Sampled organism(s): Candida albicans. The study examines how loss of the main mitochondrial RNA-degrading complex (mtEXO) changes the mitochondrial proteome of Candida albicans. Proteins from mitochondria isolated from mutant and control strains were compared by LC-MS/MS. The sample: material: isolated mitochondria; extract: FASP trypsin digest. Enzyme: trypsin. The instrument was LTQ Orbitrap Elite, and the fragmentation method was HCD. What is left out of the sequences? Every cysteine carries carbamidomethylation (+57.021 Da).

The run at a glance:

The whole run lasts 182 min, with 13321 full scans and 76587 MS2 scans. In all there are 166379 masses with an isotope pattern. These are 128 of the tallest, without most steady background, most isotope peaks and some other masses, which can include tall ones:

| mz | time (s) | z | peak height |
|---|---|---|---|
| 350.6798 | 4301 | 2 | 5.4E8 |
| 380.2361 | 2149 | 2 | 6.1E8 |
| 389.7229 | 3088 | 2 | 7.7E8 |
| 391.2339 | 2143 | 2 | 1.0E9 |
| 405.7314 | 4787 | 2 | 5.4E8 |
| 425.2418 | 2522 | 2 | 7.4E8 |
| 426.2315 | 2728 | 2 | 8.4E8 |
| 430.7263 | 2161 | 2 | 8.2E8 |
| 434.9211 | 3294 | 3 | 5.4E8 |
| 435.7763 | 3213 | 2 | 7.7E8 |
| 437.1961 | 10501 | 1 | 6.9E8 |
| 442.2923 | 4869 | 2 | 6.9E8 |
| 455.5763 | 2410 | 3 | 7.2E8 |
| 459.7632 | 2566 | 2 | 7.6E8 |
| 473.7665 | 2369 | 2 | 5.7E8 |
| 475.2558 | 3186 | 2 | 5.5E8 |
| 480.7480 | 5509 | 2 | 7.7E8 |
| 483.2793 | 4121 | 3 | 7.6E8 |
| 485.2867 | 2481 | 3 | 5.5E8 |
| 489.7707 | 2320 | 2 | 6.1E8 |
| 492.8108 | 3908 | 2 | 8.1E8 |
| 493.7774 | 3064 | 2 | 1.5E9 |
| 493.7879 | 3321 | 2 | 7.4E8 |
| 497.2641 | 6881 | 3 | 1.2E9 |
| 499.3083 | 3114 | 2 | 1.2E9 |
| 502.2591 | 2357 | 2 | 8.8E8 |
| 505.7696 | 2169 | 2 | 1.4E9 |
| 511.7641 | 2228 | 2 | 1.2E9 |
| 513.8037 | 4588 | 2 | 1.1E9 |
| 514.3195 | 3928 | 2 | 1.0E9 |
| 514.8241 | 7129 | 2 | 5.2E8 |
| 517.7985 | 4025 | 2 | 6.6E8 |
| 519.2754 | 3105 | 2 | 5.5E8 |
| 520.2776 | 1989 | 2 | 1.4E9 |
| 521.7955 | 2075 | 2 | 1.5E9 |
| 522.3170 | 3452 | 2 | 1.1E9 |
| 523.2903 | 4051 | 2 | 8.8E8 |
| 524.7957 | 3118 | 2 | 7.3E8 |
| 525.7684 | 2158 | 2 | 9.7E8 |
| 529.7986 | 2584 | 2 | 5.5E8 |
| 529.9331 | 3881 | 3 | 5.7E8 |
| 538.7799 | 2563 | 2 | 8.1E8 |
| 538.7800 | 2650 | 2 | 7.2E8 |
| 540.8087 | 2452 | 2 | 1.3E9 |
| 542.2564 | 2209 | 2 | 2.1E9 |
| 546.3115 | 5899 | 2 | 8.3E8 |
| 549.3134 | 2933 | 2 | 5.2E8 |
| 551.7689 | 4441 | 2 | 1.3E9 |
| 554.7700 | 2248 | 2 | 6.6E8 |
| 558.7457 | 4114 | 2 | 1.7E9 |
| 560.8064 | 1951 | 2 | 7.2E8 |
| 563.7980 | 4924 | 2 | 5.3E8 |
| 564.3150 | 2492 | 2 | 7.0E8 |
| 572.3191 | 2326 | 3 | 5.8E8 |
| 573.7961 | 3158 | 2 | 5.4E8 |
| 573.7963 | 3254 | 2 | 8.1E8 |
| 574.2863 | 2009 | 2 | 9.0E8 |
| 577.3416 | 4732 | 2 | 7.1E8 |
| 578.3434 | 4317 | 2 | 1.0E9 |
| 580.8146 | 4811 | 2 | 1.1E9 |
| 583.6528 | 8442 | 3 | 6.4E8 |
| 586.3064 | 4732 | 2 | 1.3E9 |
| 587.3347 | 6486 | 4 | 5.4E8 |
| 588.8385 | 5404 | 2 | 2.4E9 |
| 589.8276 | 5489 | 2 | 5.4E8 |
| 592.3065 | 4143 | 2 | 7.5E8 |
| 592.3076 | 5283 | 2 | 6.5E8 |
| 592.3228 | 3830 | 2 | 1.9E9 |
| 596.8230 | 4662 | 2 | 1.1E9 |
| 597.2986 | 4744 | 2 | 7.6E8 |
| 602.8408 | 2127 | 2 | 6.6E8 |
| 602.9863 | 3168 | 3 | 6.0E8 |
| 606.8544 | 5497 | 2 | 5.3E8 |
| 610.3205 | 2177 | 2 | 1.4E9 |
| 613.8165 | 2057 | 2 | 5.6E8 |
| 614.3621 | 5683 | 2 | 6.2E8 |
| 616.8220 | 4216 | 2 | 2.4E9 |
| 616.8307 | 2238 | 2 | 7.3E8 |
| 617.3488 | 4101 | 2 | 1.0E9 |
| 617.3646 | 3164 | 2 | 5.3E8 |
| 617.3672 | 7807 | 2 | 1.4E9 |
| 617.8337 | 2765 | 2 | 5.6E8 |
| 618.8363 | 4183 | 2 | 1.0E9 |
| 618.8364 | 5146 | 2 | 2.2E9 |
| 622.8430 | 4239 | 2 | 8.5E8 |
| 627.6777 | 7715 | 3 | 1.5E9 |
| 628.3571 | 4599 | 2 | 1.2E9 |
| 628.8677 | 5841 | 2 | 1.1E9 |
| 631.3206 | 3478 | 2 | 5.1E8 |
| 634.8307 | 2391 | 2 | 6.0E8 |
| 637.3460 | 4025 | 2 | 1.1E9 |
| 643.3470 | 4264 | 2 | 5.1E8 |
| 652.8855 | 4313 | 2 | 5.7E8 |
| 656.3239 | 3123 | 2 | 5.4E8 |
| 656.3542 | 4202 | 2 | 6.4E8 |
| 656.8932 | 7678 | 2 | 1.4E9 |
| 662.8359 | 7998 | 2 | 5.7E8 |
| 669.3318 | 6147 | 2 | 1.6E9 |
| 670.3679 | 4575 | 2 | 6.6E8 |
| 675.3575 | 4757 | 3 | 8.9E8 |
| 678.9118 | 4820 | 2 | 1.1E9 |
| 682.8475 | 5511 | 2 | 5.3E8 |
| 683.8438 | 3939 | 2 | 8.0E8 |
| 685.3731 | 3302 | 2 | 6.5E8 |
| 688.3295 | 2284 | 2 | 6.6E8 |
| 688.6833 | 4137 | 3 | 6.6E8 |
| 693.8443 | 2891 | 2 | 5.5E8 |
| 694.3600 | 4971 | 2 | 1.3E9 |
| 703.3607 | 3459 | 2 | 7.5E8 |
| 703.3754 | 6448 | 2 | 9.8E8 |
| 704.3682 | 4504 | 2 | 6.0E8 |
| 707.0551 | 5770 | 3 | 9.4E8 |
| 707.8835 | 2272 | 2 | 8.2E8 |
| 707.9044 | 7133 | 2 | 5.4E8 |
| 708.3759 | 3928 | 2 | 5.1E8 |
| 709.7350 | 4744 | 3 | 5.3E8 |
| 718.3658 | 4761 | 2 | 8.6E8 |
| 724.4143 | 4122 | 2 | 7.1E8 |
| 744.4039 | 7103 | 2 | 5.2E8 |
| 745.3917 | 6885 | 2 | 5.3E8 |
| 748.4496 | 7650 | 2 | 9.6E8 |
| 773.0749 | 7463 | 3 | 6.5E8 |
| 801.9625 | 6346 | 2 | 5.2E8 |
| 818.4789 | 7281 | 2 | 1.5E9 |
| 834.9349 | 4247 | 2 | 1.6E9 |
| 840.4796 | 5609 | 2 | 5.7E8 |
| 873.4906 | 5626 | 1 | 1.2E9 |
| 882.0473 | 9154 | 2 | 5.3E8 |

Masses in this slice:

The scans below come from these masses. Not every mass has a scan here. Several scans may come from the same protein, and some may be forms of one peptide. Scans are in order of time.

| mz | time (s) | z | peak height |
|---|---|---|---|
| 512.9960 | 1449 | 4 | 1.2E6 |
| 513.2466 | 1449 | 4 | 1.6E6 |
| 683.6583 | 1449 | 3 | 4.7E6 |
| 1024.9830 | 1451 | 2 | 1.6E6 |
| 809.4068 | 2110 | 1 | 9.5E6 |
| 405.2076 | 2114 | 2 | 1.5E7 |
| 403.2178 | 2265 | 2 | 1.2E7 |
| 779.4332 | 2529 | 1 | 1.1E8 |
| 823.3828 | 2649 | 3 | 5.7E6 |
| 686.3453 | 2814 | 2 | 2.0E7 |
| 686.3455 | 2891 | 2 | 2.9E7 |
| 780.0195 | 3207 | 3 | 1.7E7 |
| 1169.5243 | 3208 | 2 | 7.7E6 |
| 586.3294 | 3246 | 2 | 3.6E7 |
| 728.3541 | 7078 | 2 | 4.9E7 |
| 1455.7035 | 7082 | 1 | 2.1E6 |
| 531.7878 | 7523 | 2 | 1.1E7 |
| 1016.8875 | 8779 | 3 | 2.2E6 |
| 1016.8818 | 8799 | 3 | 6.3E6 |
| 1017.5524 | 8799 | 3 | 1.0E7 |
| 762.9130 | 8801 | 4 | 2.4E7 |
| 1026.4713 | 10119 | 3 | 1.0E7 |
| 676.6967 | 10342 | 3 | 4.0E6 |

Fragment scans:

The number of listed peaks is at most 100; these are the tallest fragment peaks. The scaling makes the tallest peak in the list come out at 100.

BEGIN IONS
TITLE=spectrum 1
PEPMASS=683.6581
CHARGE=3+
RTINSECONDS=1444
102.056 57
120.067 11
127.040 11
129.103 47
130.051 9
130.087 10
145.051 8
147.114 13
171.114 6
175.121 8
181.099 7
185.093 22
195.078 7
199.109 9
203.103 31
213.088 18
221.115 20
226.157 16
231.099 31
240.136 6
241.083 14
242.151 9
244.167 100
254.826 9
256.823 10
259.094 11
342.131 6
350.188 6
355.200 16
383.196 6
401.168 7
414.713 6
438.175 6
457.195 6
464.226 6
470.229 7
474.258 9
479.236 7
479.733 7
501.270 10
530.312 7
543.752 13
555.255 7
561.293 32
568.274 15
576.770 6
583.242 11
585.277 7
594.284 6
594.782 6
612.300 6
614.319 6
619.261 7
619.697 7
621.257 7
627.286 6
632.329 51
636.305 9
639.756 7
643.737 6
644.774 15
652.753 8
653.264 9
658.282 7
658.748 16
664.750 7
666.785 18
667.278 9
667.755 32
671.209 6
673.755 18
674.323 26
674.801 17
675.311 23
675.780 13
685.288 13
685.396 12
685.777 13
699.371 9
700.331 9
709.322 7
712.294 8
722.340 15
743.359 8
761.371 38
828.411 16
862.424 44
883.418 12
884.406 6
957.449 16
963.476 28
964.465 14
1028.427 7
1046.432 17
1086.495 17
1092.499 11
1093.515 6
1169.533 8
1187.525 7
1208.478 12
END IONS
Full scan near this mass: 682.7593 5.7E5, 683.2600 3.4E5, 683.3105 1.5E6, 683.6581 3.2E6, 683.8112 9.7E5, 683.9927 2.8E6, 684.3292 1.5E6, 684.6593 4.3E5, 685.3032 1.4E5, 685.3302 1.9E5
Interpreted peaks:
- y1, 147.114
- y2, 244.167
- y4, 474.258
- y5, 561.293
- y6, 632.329
- y7, 761.371
- y8, 862.424
- y9, 963.476
- y10, 1092.499
- b2^2, 129.103
- b4, 501.270
- b6, 699.371
- b6^2, 350.188
- b7, 828.411
- b7^2, 414.713
- b8, 957.449
- b8^2, 479.236
- b9, 1086.495
- b9^2, 543.752
- b10, 1187.525
- b10^2, 594.284
- b12^2, 709.322
- y1-NH3, 130.087
- y2-H2O, 226.157
- y6-H2O, 614.319
- y7-H2O, 743.359
- y12-H2O^2, 666.785
- y12-NH3^2, 667.278
- b3-NH3, 355.200
- b8-H2O^2, 470.229
- b10-H2O, 1169.533
- b10-H2O^2, 585.277
- b12-H2O^2, 700.331
- internal PT-CO, 171.114
- internal PT-H2O, 181.099
- internal TT-H2O, 185.093
- internal PT, 199.109
- internal TT, 203.103
- internal TE-H2O, 213.088
- internal TE, 231.099
- internal EE-H2O, 241.083
- internal EE, 259.094
- internal DEP, 342.131
- internal EPTE, 457.195
- Imm-E, 102.056
- b8^2 isotope, 479.733
- b10^2 isotope, 594.782
Peptide: KKDEPTEEETTEASTEPK
Conf.: confident, 99%

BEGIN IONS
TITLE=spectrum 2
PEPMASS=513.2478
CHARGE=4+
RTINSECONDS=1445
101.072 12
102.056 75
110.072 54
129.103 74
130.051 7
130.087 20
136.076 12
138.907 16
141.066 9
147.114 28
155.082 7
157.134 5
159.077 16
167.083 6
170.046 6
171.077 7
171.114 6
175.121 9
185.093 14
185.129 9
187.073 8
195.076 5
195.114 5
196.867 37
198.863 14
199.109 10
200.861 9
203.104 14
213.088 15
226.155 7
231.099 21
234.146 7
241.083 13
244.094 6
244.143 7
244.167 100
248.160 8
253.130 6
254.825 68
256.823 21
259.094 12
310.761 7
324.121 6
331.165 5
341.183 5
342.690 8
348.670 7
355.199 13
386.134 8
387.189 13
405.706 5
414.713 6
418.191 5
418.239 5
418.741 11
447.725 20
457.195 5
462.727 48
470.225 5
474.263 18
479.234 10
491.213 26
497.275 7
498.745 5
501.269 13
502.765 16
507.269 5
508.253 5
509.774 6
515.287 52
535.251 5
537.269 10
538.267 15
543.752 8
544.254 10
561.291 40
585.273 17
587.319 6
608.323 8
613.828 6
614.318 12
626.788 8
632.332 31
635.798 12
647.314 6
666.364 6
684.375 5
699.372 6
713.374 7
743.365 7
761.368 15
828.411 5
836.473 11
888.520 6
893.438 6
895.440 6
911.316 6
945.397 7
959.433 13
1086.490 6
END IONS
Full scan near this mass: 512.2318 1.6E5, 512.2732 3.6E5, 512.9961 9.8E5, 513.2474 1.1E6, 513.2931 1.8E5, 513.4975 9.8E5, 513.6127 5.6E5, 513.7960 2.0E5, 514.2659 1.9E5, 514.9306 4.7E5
Interpreted peaks:
- y1, 147.114
- y2, 244.167
- y4, 474.263
- y5, 561.291
- y6, 632.332
- y7, 761.368
- b2^2, 129.103
- b4, 501.269
- b6, 699.372
- b7, 828.411
- b7^2, 414.713
- b8^2, 479.234
- b9, 1086.490
- b9^2, 543.752
- y1-NH3, 130.087
- y2-H2O, 226.155
- y5-NH3, 544.254
- y6-H2O, 614.318
- y7-H2O, 743.365
- b3-NH3, 355.199
- b6-H2O^2, 341.183
- b7-H2O^2, 405.706
- b8-H2O^2, 470.225
- b9-NH3^2, 535.251
- b10-H2O^2, 585.273
- b11-H2O^2, 635.798
- internal EPTE, 457.195
- Imm-E, 102.056
Peptide: KKDEPTEEETTEASTEPK picked at isotope +1
Conf.: confident, 99%

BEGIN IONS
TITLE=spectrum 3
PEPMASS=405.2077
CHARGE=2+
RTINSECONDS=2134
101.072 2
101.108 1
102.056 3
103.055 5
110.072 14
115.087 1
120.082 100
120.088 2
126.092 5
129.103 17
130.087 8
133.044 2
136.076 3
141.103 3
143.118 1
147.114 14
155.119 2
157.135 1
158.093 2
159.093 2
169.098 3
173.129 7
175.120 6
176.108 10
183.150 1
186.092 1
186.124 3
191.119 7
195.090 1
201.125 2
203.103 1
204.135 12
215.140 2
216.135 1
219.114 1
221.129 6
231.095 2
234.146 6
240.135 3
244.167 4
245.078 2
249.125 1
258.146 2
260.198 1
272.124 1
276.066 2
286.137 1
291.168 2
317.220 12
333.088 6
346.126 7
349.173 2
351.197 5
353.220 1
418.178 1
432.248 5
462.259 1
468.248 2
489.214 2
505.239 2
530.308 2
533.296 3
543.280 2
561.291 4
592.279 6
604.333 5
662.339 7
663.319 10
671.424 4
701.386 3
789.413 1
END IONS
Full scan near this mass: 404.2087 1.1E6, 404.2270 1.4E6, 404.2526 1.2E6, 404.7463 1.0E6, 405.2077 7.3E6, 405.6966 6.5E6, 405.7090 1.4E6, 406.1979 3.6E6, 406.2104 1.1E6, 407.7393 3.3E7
Interpreted peaks:
- y1, 147.114
- y2, 204.135
- y3, 317.220
- y4, 432.248
- y5, 561.291
- y6, 662.339
- b2, 249.125
- y1-H2O, 129.103
- y1-NH3, 130.087
- y2-H2O, 186.124
- y5-H2O, 543.280
- a2, 221.129
- internal ED, 245.078
- internal TED, 346.126
- Imm-K, 101.108
- Imm-E, 102.056
- Imm-F, 120.082
Peptide: FTEDIGK
Conf.: confident, 99%

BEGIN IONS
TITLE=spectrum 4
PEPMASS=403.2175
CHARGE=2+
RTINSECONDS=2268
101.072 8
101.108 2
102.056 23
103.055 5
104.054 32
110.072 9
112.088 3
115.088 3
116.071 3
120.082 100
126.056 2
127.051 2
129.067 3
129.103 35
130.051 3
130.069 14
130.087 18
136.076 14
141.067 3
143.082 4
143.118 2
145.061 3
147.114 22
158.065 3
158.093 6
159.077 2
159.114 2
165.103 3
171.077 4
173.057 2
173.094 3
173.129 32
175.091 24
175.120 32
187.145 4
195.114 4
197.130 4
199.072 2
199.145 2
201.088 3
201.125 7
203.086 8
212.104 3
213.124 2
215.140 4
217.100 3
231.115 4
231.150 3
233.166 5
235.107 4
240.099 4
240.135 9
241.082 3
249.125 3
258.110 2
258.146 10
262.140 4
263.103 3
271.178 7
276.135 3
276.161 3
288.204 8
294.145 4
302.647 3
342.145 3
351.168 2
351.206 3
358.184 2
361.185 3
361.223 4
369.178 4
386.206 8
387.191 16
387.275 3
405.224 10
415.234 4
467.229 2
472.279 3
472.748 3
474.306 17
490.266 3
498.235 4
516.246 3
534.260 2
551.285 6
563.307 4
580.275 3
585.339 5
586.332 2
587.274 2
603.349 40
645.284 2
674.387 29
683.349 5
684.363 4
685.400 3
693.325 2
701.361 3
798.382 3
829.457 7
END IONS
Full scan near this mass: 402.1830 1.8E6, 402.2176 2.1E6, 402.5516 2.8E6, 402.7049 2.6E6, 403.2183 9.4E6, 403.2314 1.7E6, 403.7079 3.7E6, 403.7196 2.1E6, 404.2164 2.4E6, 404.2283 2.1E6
Interpreted peaks:
- y1, 175.120
- y2, 288.204
- y3, 387.275
- y4, 474.306
- y5, 603.349
- y6, 674.387
- b2, 203.086
- y1-NH3, 158.093
- y2-NH3, 271.178
- y5-H2O, 585.339
- a2, 175.091
- internal AESV, 387.191
- Imm-E, 102.056
- Imm-M, 104.054
- Imm-R-NH3, 112.088
Peptide: MAESVLR
Conf.: confident, 99%

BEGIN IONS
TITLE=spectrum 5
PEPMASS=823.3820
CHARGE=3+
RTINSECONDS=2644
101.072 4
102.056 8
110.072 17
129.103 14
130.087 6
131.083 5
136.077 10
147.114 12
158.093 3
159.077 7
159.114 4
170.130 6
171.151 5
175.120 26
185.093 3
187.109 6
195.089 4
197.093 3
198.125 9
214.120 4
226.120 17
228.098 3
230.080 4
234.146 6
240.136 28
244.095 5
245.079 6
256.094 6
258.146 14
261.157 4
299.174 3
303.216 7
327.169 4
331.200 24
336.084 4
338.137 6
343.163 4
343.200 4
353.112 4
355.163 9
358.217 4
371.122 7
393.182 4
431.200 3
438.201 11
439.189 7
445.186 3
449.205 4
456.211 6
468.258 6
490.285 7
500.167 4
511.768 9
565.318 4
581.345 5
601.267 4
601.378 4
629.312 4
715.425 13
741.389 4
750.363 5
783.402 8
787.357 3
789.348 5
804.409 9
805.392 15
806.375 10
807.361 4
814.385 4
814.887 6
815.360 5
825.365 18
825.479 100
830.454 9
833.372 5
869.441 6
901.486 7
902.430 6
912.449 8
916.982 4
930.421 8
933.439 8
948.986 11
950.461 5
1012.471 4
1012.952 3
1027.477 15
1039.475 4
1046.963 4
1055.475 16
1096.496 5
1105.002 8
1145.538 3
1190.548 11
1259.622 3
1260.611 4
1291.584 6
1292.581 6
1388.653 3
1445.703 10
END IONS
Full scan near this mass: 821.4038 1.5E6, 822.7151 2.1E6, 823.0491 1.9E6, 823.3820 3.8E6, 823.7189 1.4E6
Interpreted peaks:
- y1, 147.114
- y2, 303.216
- y5, 601.378
- y6, 715.425
- y6^2, 358.217
- y7, 830.454
- y8, 901.486
- y11, 1259.622
- y12, 1388.653
- y14^2, 833.372
- y16^2, 930.421
- y18^2, 1055.475
- y19^2, 1105.002
- b2, 159.077
- b3, 258.146
- y1-H2O, 129.103
- y1-NH3, 130.087
- y18-NH3^2, 1046.963
- y19-NH3^2, 1096.496
- b3-H2O, 240.136
- a2, 131.083
- internal GQI, 299.174
- internal SYGH, 445.186
- Imm-Q, 101.072
- Imm-E, 102.056
- Imm-H, 110.072
- Imm-Y, 136.077
Peptide: ASVVSYGHNYENDEADNGQIRK picked at isotope +2
Conf.: fairly confident, 90%

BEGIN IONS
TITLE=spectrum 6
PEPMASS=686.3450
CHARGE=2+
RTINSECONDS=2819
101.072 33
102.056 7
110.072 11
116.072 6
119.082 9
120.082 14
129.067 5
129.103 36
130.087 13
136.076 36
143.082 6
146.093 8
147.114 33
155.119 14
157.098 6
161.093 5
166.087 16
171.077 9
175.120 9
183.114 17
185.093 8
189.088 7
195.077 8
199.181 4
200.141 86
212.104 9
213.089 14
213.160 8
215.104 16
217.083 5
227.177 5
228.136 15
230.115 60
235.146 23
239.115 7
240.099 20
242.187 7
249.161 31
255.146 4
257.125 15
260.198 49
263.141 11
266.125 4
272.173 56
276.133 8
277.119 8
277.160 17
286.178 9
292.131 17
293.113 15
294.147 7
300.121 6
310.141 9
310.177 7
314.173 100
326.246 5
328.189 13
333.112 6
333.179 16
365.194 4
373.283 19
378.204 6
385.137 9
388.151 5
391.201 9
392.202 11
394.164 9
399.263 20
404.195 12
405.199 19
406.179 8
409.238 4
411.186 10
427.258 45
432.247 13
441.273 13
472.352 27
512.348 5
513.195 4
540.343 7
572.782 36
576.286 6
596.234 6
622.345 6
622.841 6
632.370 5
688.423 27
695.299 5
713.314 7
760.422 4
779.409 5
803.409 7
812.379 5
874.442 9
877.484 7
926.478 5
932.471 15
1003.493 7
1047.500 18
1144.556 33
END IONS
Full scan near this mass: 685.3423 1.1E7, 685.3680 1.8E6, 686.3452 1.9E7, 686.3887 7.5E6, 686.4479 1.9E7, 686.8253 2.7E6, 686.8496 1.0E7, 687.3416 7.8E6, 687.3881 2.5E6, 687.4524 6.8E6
Interpreted peaks:
- y1, 147.114
- y3, 333.179
- y4, 432.247
- y6, 632.370
- y7, 760.422
- y9, 932.471
- y10, 1047.500
- y11, 1144.556
- y11^2, 572.782
- b2, 228.136
- y1-H2O, 129.103
- y1-NH3, 130.087
- a2, 200.141
- Imm-Q, 101.072
- Imm-E, 102.056
Peptide: NLPDGDQTVVGEK
Conf.: confident, 99%

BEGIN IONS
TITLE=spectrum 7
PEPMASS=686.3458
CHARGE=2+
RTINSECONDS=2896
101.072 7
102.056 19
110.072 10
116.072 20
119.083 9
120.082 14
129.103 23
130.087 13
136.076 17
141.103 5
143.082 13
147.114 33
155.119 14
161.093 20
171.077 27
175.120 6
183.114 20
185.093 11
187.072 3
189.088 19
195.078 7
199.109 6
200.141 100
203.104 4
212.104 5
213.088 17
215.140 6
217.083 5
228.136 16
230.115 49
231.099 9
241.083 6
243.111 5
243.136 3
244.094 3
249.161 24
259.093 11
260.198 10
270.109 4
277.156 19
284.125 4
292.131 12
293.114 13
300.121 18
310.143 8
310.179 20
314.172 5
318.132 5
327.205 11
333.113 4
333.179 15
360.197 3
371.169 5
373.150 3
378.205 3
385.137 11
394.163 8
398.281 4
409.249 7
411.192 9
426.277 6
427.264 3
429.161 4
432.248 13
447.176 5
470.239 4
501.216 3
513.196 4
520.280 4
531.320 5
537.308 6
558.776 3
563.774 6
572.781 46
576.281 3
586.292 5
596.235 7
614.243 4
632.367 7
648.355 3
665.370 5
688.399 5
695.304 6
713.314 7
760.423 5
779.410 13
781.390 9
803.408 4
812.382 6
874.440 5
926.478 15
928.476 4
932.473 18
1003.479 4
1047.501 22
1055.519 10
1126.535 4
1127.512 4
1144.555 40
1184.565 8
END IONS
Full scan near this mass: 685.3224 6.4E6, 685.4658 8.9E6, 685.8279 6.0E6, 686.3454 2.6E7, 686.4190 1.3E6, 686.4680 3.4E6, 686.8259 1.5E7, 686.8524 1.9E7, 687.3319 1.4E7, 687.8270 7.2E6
The same precursor as scan 6. Recurring here: scan 6's y3, y4, y6, y7, y9, y10, y11 and y11^2.
Interpreted peaks:
- y1, 147.114
- y3, 333.179
- y4, 432.248
- y5, 531.320
- y6, 632.367
- y7, 760.423
- y9, 932.473
- y10, 1047.501
- y11, 1144.555
- y11^2, 572.781
- b2, 228.136
- y1-H2O, 129.103
- y1-NH3, 130.087
- y11-H2O, 1126.535
- y11-H2O^2, 563.774
- a2, 200.141
- internal PDG, 270.109
- internal PDGD, 385.137
- internal PDGDQ, 513.196
- internal PDGDQT, 614.243
- Imm-Q, 101.072
- Imm-E, 102.056
Peptide: NLPDGDQTVVGEK
Conf.: confident, 99%
Further peaks fit a co-eluting peptide: STEEFNQQVYK/2 at m/z 686.82, with b2 189.088, y2 310.179, b3 318.132, y3 409.249, b4 447.176, y4 537.308, y5 665.370, y6 779.410, y7 926.478, y8 1055.519, y9 1184.565

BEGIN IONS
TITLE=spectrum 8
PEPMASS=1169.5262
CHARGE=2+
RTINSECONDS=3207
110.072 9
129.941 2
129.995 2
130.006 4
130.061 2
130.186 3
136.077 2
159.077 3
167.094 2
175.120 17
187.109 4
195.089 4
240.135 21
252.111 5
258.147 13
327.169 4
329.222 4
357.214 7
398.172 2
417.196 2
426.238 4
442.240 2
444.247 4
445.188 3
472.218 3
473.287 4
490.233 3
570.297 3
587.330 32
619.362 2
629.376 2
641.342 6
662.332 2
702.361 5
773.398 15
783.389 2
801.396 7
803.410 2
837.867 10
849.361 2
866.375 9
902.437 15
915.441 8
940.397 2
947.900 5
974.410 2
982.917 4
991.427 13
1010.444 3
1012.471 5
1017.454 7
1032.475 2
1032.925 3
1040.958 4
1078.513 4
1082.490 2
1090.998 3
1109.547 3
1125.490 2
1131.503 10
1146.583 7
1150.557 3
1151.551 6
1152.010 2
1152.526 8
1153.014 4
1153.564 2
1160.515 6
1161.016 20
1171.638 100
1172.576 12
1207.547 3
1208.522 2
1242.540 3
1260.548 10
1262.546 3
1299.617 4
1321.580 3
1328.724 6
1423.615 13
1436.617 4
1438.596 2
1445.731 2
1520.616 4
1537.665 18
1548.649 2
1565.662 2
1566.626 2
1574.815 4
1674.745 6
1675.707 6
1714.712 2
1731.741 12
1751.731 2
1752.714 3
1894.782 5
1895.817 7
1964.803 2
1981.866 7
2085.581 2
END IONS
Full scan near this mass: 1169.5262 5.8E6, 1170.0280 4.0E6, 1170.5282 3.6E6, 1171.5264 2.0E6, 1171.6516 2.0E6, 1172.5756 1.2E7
Interpreted peaks:
- y1, 175.120
- y4, 473.287
- y5, 587.330
- y6, 702.361
- y7, 773.398
- y8, 902.437
- y9, 1017.454
- y10, 1131.503
- y11, 1260.548
- y12, 1423.615
- y13, 1537.665
- y14, 1674.745
- y14^2, 837.867
- y15, 1731.741
- y15^2, 866.375
- y16, 1894.782
- y16^2, 947.900
- y17, 1981.866
- y17^2, 991.427
- y18^2, 1040.958
- b2, 159.077
- b3, 258.147
- b4, 357.214
- b5, 444.247
- b8, 801.396
- b9, 915.441
- b10, 1078.513
- b11, 1207.547
- b12, 1321.580
- b13, 1436.617
- b14, 1565.662
- b16, 1751.731
- b20^2, 1082.490
- y5-NH3, 570.297
- y11-H2O, 1242.540
- y13-NH3, 1520.616
- y15-NH3, 1714.712
- y17-NH3, 1964.803
- y17-NH3^2, 982.917
- y20-NH3^2, 1125.490
- b3-H2O, 240.135
- b5-H2O, 426.238
- b8-H2O, 783.389
- b14-NH3, 1548.649
- a4, 329.222
- parent-H2O^2, 1160.515
- parent-NH3^2, 1161.016
- internal GH-CO, 167.094
- internal SV, 187.109
- internal GH, 195.089
- internal HN, 252.111
- internal SYGH, 445.188
- Imm-H, 110.072
- Imm-Y, 136.077
Peptide: ASVVSYGHNYENDEADNGQIR
Conf.: confident, 99%

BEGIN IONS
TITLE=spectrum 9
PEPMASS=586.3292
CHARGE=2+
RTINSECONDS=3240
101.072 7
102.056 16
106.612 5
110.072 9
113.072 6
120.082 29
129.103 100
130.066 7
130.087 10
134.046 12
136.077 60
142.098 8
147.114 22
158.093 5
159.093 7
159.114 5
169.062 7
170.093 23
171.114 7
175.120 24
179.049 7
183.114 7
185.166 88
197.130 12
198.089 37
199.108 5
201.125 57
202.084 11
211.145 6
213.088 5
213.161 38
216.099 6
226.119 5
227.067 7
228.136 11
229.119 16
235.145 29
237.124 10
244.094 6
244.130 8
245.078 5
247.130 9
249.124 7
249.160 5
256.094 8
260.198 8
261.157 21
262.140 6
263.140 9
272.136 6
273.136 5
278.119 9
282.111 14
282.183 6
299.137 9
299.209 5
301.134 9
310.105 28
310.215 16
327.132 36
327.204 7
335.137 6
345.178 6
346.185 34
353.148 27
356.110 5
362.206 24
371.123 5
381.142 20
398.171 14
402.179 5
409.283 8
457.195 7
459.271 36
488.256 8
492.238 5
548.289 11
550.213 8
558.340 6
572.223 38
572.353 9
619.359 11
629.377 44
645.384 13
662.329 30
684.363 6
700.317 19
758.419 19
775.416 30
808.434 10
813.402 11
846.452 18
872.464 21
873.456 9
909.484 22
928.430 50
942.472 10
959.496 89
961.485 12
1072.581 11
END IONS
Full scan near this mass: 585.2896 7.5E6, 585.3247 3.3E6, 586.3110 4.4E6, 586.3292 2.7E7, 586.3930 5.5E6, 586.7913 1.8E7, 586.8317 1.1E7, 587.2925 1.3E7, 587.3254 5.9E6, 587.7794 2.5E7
Interpreted peaks:
- y1, 175.120
- y3, 346.185
- y4, 459.271
- y5, 572.353
- y6, 629.377
- y7, 758.419
- y8, 872.464
- y9, 959.496
- y10, 1072.581
- b2, 213.161
- y1-NH3, 158.093
- y2-NH3, 272.136
- y9-NH3, 942.472
- b3-H2O, 282.183
- a2, 185.166
- Imm-E, 102.056
Peptide: VLSNEGLIGNR
Conf.: confident, 99%

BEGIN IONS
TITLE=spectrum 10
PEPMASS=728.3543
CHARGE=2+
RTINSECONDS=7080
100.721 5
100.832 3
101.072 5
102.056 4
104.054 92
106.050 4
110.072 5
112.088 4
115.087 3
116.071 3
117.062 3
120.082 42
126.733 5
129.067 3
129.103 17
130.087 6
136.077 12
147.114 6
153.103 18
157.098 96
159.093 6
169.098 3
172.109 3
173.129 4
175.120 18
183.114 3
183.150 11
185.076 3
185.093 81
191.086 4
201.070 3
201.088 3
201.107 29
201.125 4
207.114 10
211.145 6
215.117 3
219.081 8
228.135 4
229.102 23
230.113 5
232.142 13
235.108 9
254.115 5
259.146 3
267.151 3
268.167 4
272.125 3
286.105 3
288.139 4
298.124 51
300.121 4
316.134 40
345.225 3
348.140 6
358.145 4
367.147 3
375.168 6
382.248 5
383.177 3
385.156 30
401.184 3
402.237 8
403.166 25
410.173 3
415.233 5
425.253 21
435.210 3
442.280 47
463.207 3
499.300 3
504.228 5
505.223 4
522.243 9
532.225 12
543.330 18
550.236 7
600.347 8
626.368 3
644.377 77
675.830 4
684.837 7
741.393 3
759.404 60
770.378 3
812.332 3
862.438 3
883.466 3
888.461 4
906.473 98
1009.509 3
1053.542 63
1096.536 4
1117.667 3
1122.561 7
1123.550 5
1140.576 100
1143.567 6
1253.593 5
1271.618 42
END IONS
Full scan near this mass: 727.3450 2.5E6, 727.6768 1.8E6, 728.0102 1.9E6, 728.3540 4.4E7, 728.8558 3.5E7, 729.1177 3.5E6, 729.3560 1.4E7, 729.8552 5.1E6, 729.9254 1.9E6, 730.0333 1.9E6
Interpreted peaks:
- y1, 175.120
- y2, 232.142
- y3, 345.225
- y4, 442.280
- y5, 543.330
- y6, 644.377
- y7, 759.404
- y8, 906.473
- y9, 1053.542
- y10, 1140.576
- y11, 1271.618
- y12^2, 684.837
- b2, 185.093
- b3, 316.134
- b4, 403.166
- b5, 550.236
- b7, 812.332
- y2-NH3, 215.117
- y4-NH3, 425.253
- y6-H2O, 626.368
- y7-H2O, 741.393
- y8-H2O, 888.461
- y10-H2O, 1122.561
- y10-NH3, 1123.550
- y12-H2O^2, 675.830
- b3-H2O, 298.124
- b4-H2O, 385.156
- b5-H2O, 532.225
- a2, 157.098
- a3, 288.139
- a5, 522.243
- internal PI-CO, 183.150
- internal MS-CO, 191.086
- internal MS-H2O, 201.070
- internal PM-CO, 201.107
- internal SF-CO, 207.114
- internal PI, 211.145
- internal MS, 219.081
- internal PM, 229.102
- internal SF, 235.108
- internal PIG, 268.167
- internal FFD, 410.173
- internal PMSF, 463.207
- Imm-M, 104.054
- Imm-R-NH3, 112.088
- Imm-F, 120.082
Peptide: SPMSFFDTTPIGR
Conf.: confident, 99%

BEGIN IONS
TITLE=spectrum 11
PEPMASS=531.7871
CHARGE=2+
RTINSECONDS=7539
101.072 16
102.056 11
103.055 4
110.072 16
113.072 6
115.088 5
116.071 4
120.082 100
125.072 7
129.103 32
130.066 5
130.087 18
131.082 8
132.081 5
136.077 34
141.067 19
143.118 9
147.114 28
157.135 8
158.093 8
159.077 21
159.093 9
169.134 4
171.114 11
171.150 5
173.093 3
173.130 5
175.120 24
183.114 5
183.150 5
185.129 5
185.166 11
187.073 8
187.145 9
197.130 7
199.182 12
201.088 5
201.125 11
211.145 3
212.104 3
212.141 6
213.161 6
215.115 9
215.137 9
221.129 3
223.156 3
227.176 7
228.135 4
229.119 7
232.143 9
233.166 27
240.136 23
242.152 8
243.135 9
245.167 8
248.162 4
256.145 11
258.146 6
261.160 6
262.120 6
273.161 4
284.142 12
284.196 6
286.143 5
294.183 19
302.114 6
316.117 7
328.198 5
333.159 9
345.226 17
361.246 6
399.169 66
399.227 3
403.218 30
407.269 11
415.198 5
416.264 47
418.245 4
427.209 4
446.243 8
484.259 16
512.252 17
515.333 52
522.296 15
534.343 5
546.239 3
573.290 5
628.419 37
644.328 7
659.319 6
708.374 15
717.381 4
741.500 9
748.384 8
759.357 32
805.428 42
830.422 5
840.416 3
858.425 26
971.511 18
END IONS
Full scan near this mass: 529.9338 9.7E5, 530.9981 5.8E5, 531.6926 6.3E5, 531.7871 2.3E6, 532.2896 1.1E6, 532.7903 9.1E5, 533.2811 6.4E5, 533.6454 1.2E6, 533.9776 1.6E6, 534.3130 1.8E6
Interpreted peaks:
- y1, 147.114
- y2, 294.183
- y3, 407.269
- y4, 522.296
- y5, 708.374
- y6, 805.428
- y6^2, 403.218
- b2, 159.077
- b3, 258.146
- y1-H2O, 129.103
- y1-NH3, 130.087
- b2-H2O, 141.067
- b3-H2O, 240.136
- a2, 131.082
- internal PWD, 399.169
- internal WDI, 415.198
- internal TVPW, 484.259
- internal PWDI, 512.252
- internal PWDIF, 659.319
- Imm-F, 120.082
- Imm-W, 159.093
Peptide: GTVPWDIFK
Conf.: confident, 99%

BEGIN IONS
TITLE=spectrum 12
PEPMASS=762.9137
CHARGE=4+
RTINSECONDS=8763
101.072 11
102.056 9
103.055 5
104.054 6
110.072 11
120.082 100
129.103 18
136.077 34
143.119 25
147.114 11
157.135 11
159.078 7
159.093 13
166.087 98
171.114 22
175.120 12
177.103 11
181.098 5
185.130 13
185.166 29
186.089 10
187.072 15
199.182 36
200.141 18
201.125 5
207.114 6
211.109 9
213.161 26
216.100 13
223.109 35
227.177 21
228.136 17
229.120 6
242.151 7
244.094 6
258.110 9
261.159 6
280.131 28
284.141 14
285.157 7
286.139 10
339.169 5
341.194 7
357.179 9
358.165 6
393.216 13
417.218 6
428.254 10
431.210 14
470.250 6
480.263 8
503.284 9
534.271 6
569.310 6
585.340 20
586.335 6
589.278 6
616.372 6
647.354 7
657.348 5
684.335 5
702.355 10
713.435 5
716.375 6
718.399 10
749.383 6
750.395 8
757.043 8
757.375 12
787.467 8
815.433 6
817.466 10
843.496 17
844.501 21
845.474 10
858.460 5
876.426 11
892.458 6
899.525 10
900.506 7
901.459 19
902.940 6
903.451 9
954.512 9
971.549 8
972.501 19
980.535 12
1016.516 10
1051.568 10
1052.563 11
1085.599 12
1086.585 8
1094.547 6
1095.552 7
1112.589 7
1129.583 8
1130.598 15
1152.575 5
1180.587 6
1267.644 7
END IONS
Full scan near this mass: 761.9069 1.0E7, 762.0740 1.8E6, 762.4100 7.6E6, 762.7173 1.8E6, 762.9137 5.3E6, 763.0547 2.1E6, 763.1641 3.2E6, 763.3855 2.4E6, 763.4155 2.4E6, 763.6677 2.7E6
Interpreted peaks:
- y1, 147.114
- y3, 341.194
- y5, 569.310
- y5^2, 285.157
- y6, 716.375
- y9, 901.459
- y10, 972.501
- b2, 227.177
- y1-H2O, 129.103
- a2, 199.182
- internal AGG, 186.089
- internal IAG, 242.151
- internal PVLHEA, 647.354
- Imm-E, 102.056
- Imm-H, 110.072
- Imm-F, 120.082
- Imm-Y, 136.077
Peptide: ILATNSVPVLHEANDIYLIAGGAFVEHGK
Conf.: fairly confident, 90%

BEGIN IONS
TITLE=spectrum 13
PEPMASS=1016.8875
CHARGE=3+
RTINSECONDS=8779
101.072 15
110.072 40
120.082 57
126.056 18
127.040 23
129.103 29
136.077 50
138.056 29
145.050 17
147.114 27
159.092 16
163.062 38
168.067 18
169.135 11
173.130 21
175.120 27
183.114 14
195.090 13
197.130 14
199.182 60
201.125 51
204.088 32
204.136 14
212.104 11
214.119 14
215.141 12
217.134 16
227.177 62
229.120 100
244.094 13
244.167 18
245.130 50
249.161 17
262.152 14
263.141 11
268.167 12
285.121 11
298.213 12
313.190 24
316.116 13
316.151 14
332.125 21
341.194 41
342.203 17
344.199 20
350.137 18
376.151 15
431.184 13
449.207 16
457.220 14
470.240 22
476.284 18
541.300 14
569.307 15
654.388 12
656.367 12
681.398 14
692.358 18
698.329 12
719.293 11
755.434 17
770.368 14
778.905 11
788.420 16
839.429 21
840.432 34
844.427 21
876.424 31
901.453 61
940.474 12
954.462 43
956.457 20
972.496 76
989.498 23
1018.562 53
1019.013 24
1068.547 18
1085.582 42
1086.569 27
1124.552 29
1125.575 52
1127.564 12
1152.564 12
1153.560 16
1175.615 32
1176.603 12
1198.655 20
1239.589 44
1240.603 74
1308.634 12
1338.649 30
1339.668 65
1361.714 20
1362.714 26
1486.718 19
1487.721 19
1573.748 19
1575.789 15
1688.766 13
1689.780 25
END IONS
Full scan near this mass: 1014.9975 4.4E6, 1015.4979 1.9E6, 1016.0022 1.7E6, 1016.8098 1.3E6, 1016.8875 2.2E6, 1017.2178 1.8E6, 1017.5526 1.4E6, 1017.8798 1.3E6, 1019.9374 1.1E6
The same neutral mass as scan 12, in a different charge state and at about the same time. Shared peaks include scan 12's b2, y1, y3, y5, y9 and y10.
Interpreted peaks:
- y1, 147.114
- y2, 204.136
- y3, 341.194
- y4, 470.240
- y5, 569.307
- y8, 844.427
- y9, 901.453
- y10, 972.496
- y11, 1085.582
- y12, 1198.655
- y13, 1361.714
- y22^2, 1175.615
- b2, 227.177
- b3, 298.213
- y1-H2O, 129.103
- y7-NH3, 770.368
- y10-H2O, 954.462
- y11-NH3, 1068.547
- b7-H2O, 681.398
- b15-H2O^2, 778.905
- a2, 199.182
- Imm-H, 110.072
- Imm-F, 120.082
- Imm-Y, 136.077
- y13 isotope, 1362.714
Peptide: ILATNSVPVLHEANDIYLIAGGAFVEHGK
Conf.: fairly confident, 90%

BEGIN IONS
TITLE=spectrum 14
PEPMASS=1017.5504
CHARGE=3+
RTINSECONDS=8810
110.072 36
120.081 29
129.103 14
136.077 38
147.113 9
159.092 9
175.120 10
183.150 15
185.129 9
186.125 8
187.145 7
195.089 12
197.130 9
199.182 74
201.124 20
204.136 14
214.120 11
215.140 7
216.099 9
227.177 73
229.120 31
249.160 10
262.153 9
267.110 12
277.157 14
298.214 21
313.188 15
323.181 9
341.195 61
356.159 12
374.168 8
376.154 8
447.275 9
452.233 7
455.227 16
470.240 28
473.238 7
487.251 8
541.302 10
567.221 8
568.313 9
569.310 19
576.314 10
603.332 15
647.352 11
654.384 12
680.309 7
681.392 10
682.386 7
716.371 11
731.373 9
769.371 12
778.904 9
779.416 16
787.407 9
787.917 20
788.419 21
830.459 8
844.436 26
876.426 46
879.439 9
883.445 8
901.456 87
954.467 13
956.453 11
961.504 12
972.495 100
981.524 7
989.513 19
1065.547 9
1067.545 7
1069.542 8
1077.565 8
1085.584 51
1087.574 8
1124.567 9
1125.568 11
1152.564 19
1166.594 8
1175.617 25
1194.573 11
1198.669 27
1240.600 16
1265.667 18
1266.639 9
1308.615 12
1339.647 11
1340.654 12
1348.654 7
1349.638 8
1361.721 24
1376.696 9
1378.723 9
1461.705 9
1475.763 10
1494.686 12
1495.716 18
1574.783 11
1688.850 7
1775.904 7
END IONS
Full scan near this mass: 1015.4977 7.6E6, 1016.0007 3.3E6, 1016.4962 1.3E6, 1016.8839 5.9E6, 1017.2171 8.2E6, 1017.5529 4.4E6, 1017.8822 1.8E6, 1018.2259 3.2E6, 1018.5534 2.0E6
Interpreted peaks:
- y1, 147.113
- y2, 204.136
- y3, 341.195
- y4, 470.240
- y5, 569.310
- y6, 716.371
- y7, 787.407
- y8, 844.436
- y9, 901.456
- y10, 972.495
- y11, 1085.584
- y12, 1198.669
- y13, 1361.721
- y20^2, 1077.565
- y22^2, 1175.617
- b2, 227.177
- b3, 298.214
- b15^2, 787.917
- y1-H2O, 129.103
- y2-H2O, 186.125
- y4-H2O, 452.233
- y9-H2O, 883.445
- y17-NH3^2, 879.439
- b7-H2O, 681.392
- b7-NH3, 682.386
- b15-H2O^2, 778.904
- a2, 199.182
- internal LA, 185.129
- internal HG, 195.089
- internal VP, 197.130
- internal DI-CO, 201.124
- internal TN, 216.099
- internal DI, 229.120
- internal IY-CO, 249.160
- internal HE, 267.110
- internal IY, 277.157
- internal ATNS, 374.168
- internal PVLH, 447.275
- internal PVLHE, 576.314
- internal PVLHEA, 647.352
- Imm-H, 110.072
- Imm-F, 120.081
- Imm-Y, 136.077
- b15^2 isotope, 788.419
Peptide: ILATNSVPVLHEANDIYLIAGGAFVEHGK picked at isotope +2
Conf.: confident, 98%

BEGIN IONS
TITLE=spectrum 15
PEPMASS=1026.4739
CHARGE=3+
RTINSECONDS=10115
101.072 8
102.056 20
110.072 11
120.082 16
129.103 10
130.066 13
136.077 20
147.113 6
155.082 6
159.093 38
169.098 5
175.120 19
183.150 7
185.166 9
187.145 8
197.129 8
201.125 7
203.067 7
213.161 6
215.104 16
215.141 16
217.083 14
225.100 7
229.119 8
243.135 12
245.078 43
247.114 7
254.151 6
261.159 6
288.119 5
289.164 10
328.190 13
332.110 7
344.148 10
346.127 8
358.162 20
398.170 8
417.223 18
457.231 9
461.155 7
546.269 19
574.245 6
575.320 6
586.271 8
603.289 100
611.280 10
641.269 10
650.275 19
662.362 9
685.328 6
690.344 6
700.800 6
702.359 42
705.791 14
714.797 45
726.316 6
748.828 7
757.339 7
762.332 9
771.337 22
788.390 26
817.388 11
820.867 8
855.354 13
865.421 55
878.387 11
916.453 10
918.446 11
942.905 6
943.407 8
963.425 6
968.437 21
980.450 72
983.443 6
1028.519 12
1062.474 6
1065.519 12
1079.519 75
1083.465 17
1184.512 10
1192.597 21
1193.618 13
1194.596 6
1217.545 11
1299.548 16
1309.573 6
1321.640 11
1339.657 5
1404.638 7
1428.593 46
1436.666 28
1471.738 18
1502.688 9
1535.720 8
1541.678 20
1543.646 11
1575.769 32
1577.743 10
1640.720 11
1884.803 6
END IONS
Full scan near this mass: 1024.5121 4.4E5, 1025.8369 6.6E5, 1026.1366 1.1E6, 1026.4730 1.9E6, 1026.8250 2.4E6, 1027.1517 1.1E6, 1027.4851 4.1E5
Interpreted peaks:
- y1, 175.120
- y2, 289.164
- y3, 417.223
- y4, 546.269
- y5, 603.289
- y6, 702.359
- y7, 865.421
- y8, 980.450
- y9, 1079.519
- y10, 1192.597
- y11, 1321.640
- y12, 1436.666
- b2, 203.067
- b6, 611.280
- b7, 726.316
- b8, 855.354
- b9, 968.437
- b10, 1083.465
- b11, 1184.512
- b12, 1299.548
- b12^2, 650.275
- b13, 1428.593
- b13^2, 714.797
- b14, 1541.678
- b14^2, 771.337
- b15, 1640.720
- b15^2, 820.867
- b16^2, 878.387
- b17, 1884.803
- b17^2, 942.905
- y6-NH3, 685.328
- y8-NH3, 963.425
- b12-H2O^2, 641.269
- b13-H2O^2, 705.791
- b14-H2O^2, 762.332
- internal LV-CO, 185.166
- internal LD-CO, 201.125
- internal LV, 213.161
- internal VD, 215.104
- internal EL-CO, 215.141
- internal DT, 217.083
- internal LD, 229.119
- internal EL, 243.135
- internal DE, 245.078
- internal DTA, 288.119
- internal LVD, 328.190
- internal DTD, 332.110
- internal VDE, 344.148
- internal TDE, 346.127
- internal DEL, 358.162
- internal DELV, 457.231
- internal DTDE, 461.155
- Imm-Q, 101.072
- Imm-E, 102.056
- Imm-H, 110.072
- Imm-Y, 136.077
- b17^2 isotope, 943.407
Peptide: SDTAVHDELDTDELVDEIVDYVGEQNR picked at isotope +1
Conf.: confident, 99%

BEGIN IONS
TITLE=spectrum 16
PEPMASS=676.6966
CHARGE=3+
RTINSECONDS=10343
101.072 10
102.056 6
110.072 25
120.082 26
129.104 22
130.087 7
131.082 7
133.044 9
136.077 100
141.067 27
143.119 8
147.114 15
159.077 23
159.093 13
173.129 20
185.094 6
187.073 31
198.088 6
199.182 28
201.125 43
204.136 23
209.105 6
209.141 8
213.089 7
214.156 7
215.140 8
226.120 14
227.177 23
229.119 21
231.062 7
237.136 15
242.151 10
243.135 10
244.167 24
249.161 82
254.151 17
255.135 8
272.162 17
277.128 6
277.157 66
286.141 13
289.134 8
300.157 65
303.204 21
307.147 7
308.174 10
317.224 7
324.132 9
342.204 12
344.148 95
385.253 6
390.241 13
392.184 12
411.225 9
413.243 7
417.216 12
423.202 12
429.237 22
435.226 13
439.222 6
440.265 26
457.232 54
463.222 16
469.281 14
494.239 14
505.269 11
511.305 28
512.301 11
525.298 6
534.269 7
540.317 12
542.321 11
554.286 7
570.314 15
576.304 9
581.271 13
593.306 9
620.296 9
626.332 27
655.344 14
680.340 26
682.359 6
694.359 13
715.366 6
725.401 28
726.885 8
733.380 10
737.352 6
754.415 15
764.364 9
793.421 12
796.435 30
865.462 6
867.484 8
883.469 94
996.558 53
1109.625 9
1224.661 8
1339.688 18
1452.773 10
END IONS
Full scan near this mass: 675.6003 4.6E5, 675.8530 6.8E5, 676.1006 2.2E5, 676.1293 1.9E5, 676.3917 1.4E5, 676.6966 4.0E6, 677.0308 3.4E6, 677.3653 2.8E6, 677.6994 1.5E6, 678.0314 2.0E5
Interpreted peaks:
- y1, 147.114
- y2, 204.136
- y3, 303.204
- y4, 440.265
- y5, 511.305
- y6, 626.332
- y7, 725.401
- y8, 796.435
- y9, 883.469
- y10, 996.558
- y11, 1109.625
- y12, 1224.661
- y13, 1339.688
- y14, 1452.773
- y14^2, 726.885
- b2, 187.073
- b3, 300.157
- b4, 463.222
- b5, 576.304
- y1-H2O, 129.104
- y1-NH3, 130.087
- y9-H2O, 865.462
- a2, 159.077
- a3, 272.162
- a4, 435.226
- internal AVD, 286.141
- internal AHV, 308.174
- internal DAH, 324.132
- internal LLD, 342.204
- internal LDD, 344.148
- internal IYL, 390.241
- internal DIY, 392.184
- internal VDAH, 423.202
- internal DILS, 429.237
- internal LLDD, 457.232
- internal DIYL, 505.269
- Imm-H, 110.072
- Imm-Y, 136.077
Peptide: ADIYLLDDILSAVDAHVGK
Conf.: confident, 99%

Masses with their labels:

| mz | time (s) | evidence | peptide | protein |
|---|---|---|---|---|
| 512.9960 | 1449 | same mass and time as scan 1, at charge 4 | KKDEPTEEETTEASTEPK | MLT1 |
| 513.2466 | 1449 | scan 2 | KKDEPTEEETTEASTEPK picked at isotope +1 | MLT1 |
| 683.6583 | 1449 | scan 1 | KKDEPTEEETTEASTEPK | MLT1 |
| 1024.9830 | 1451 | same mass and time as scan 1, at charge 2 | KKDEPTEEETTEASTEPK | MLT1 |
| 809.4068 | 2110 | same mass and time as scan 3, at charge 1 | FTEDIGK | MLT1 |
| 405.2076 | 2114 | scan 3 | FTEDIGK | MLT1 |
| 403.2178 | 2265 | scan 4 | MAESVLR | MLT1 |
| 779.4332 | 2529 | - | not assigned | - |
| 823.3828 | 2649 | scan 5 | ASVVSYGHNYENDEADNGQIRK picked at isotope +2 | MLT1 |
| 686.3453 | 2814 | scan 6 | NLPDGDQTVVGEK | MLT1 |
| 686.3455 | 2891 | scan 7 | NLPDGDQTVVGEK | MLT1 |
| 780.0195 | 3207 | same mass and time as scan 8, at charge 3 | ASVVSYGHNYENDEADNGQIR | MLT1 |
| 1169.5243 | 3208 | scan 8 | ASVVSYGHNYENDEADNGQIR | MLT1 |
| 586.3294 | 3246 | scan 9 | VLSNEGLIGNR | MLT1 |
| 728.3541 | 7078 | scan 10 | SPMSFFDTTPIGR | MLT1 |
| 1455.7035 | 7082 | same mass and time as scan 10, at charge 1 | SPMSFFDTTPIGR | MLT1 |
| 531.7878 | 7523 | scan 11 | GTVPWDIFK | MLT1 |
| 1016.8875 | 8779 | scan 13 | ILATNSVPVLHEANDIYLIAGGAFVEHGK | MLT1 |
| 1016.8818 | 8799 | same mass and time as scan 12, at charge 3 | ILATNSVPVLHEANDIYLIAGGAFVEHGK | MLT1 |
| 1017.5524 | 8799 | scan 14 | ILATNSVPVLHEANDIYLIAGGAFVEHGK picked at isotope +2 | MLT1 |
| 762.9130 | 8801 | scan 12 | ILATNSVPVLHEANDIYLIAGGAFVEHGK | MLT1 |
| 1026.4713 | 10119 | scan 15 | SDTAVHDELDTDELVDEIVDYVGEQNR picked at isotope +1 | MLT1 |
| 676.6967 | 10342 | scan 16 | ADIYLLDDILSAVDAHVGK | MLT1 |

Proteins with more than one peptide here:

- Scans 1, 2, 3, 4, 5, 6, 7, 8, 9, 10, 11, 12, 13, 14, 15 and 16: 12 peptides of Multiple drug resistance-associated protein-like transporter 1 (MLT1, Q5A762). These scans cover residues 789-801, 823-841, 847-857, 860-888, 909-926, 935-961, 972-993, 1004-1012, 1101-1120 and 1125-1131 of its 1606 residues.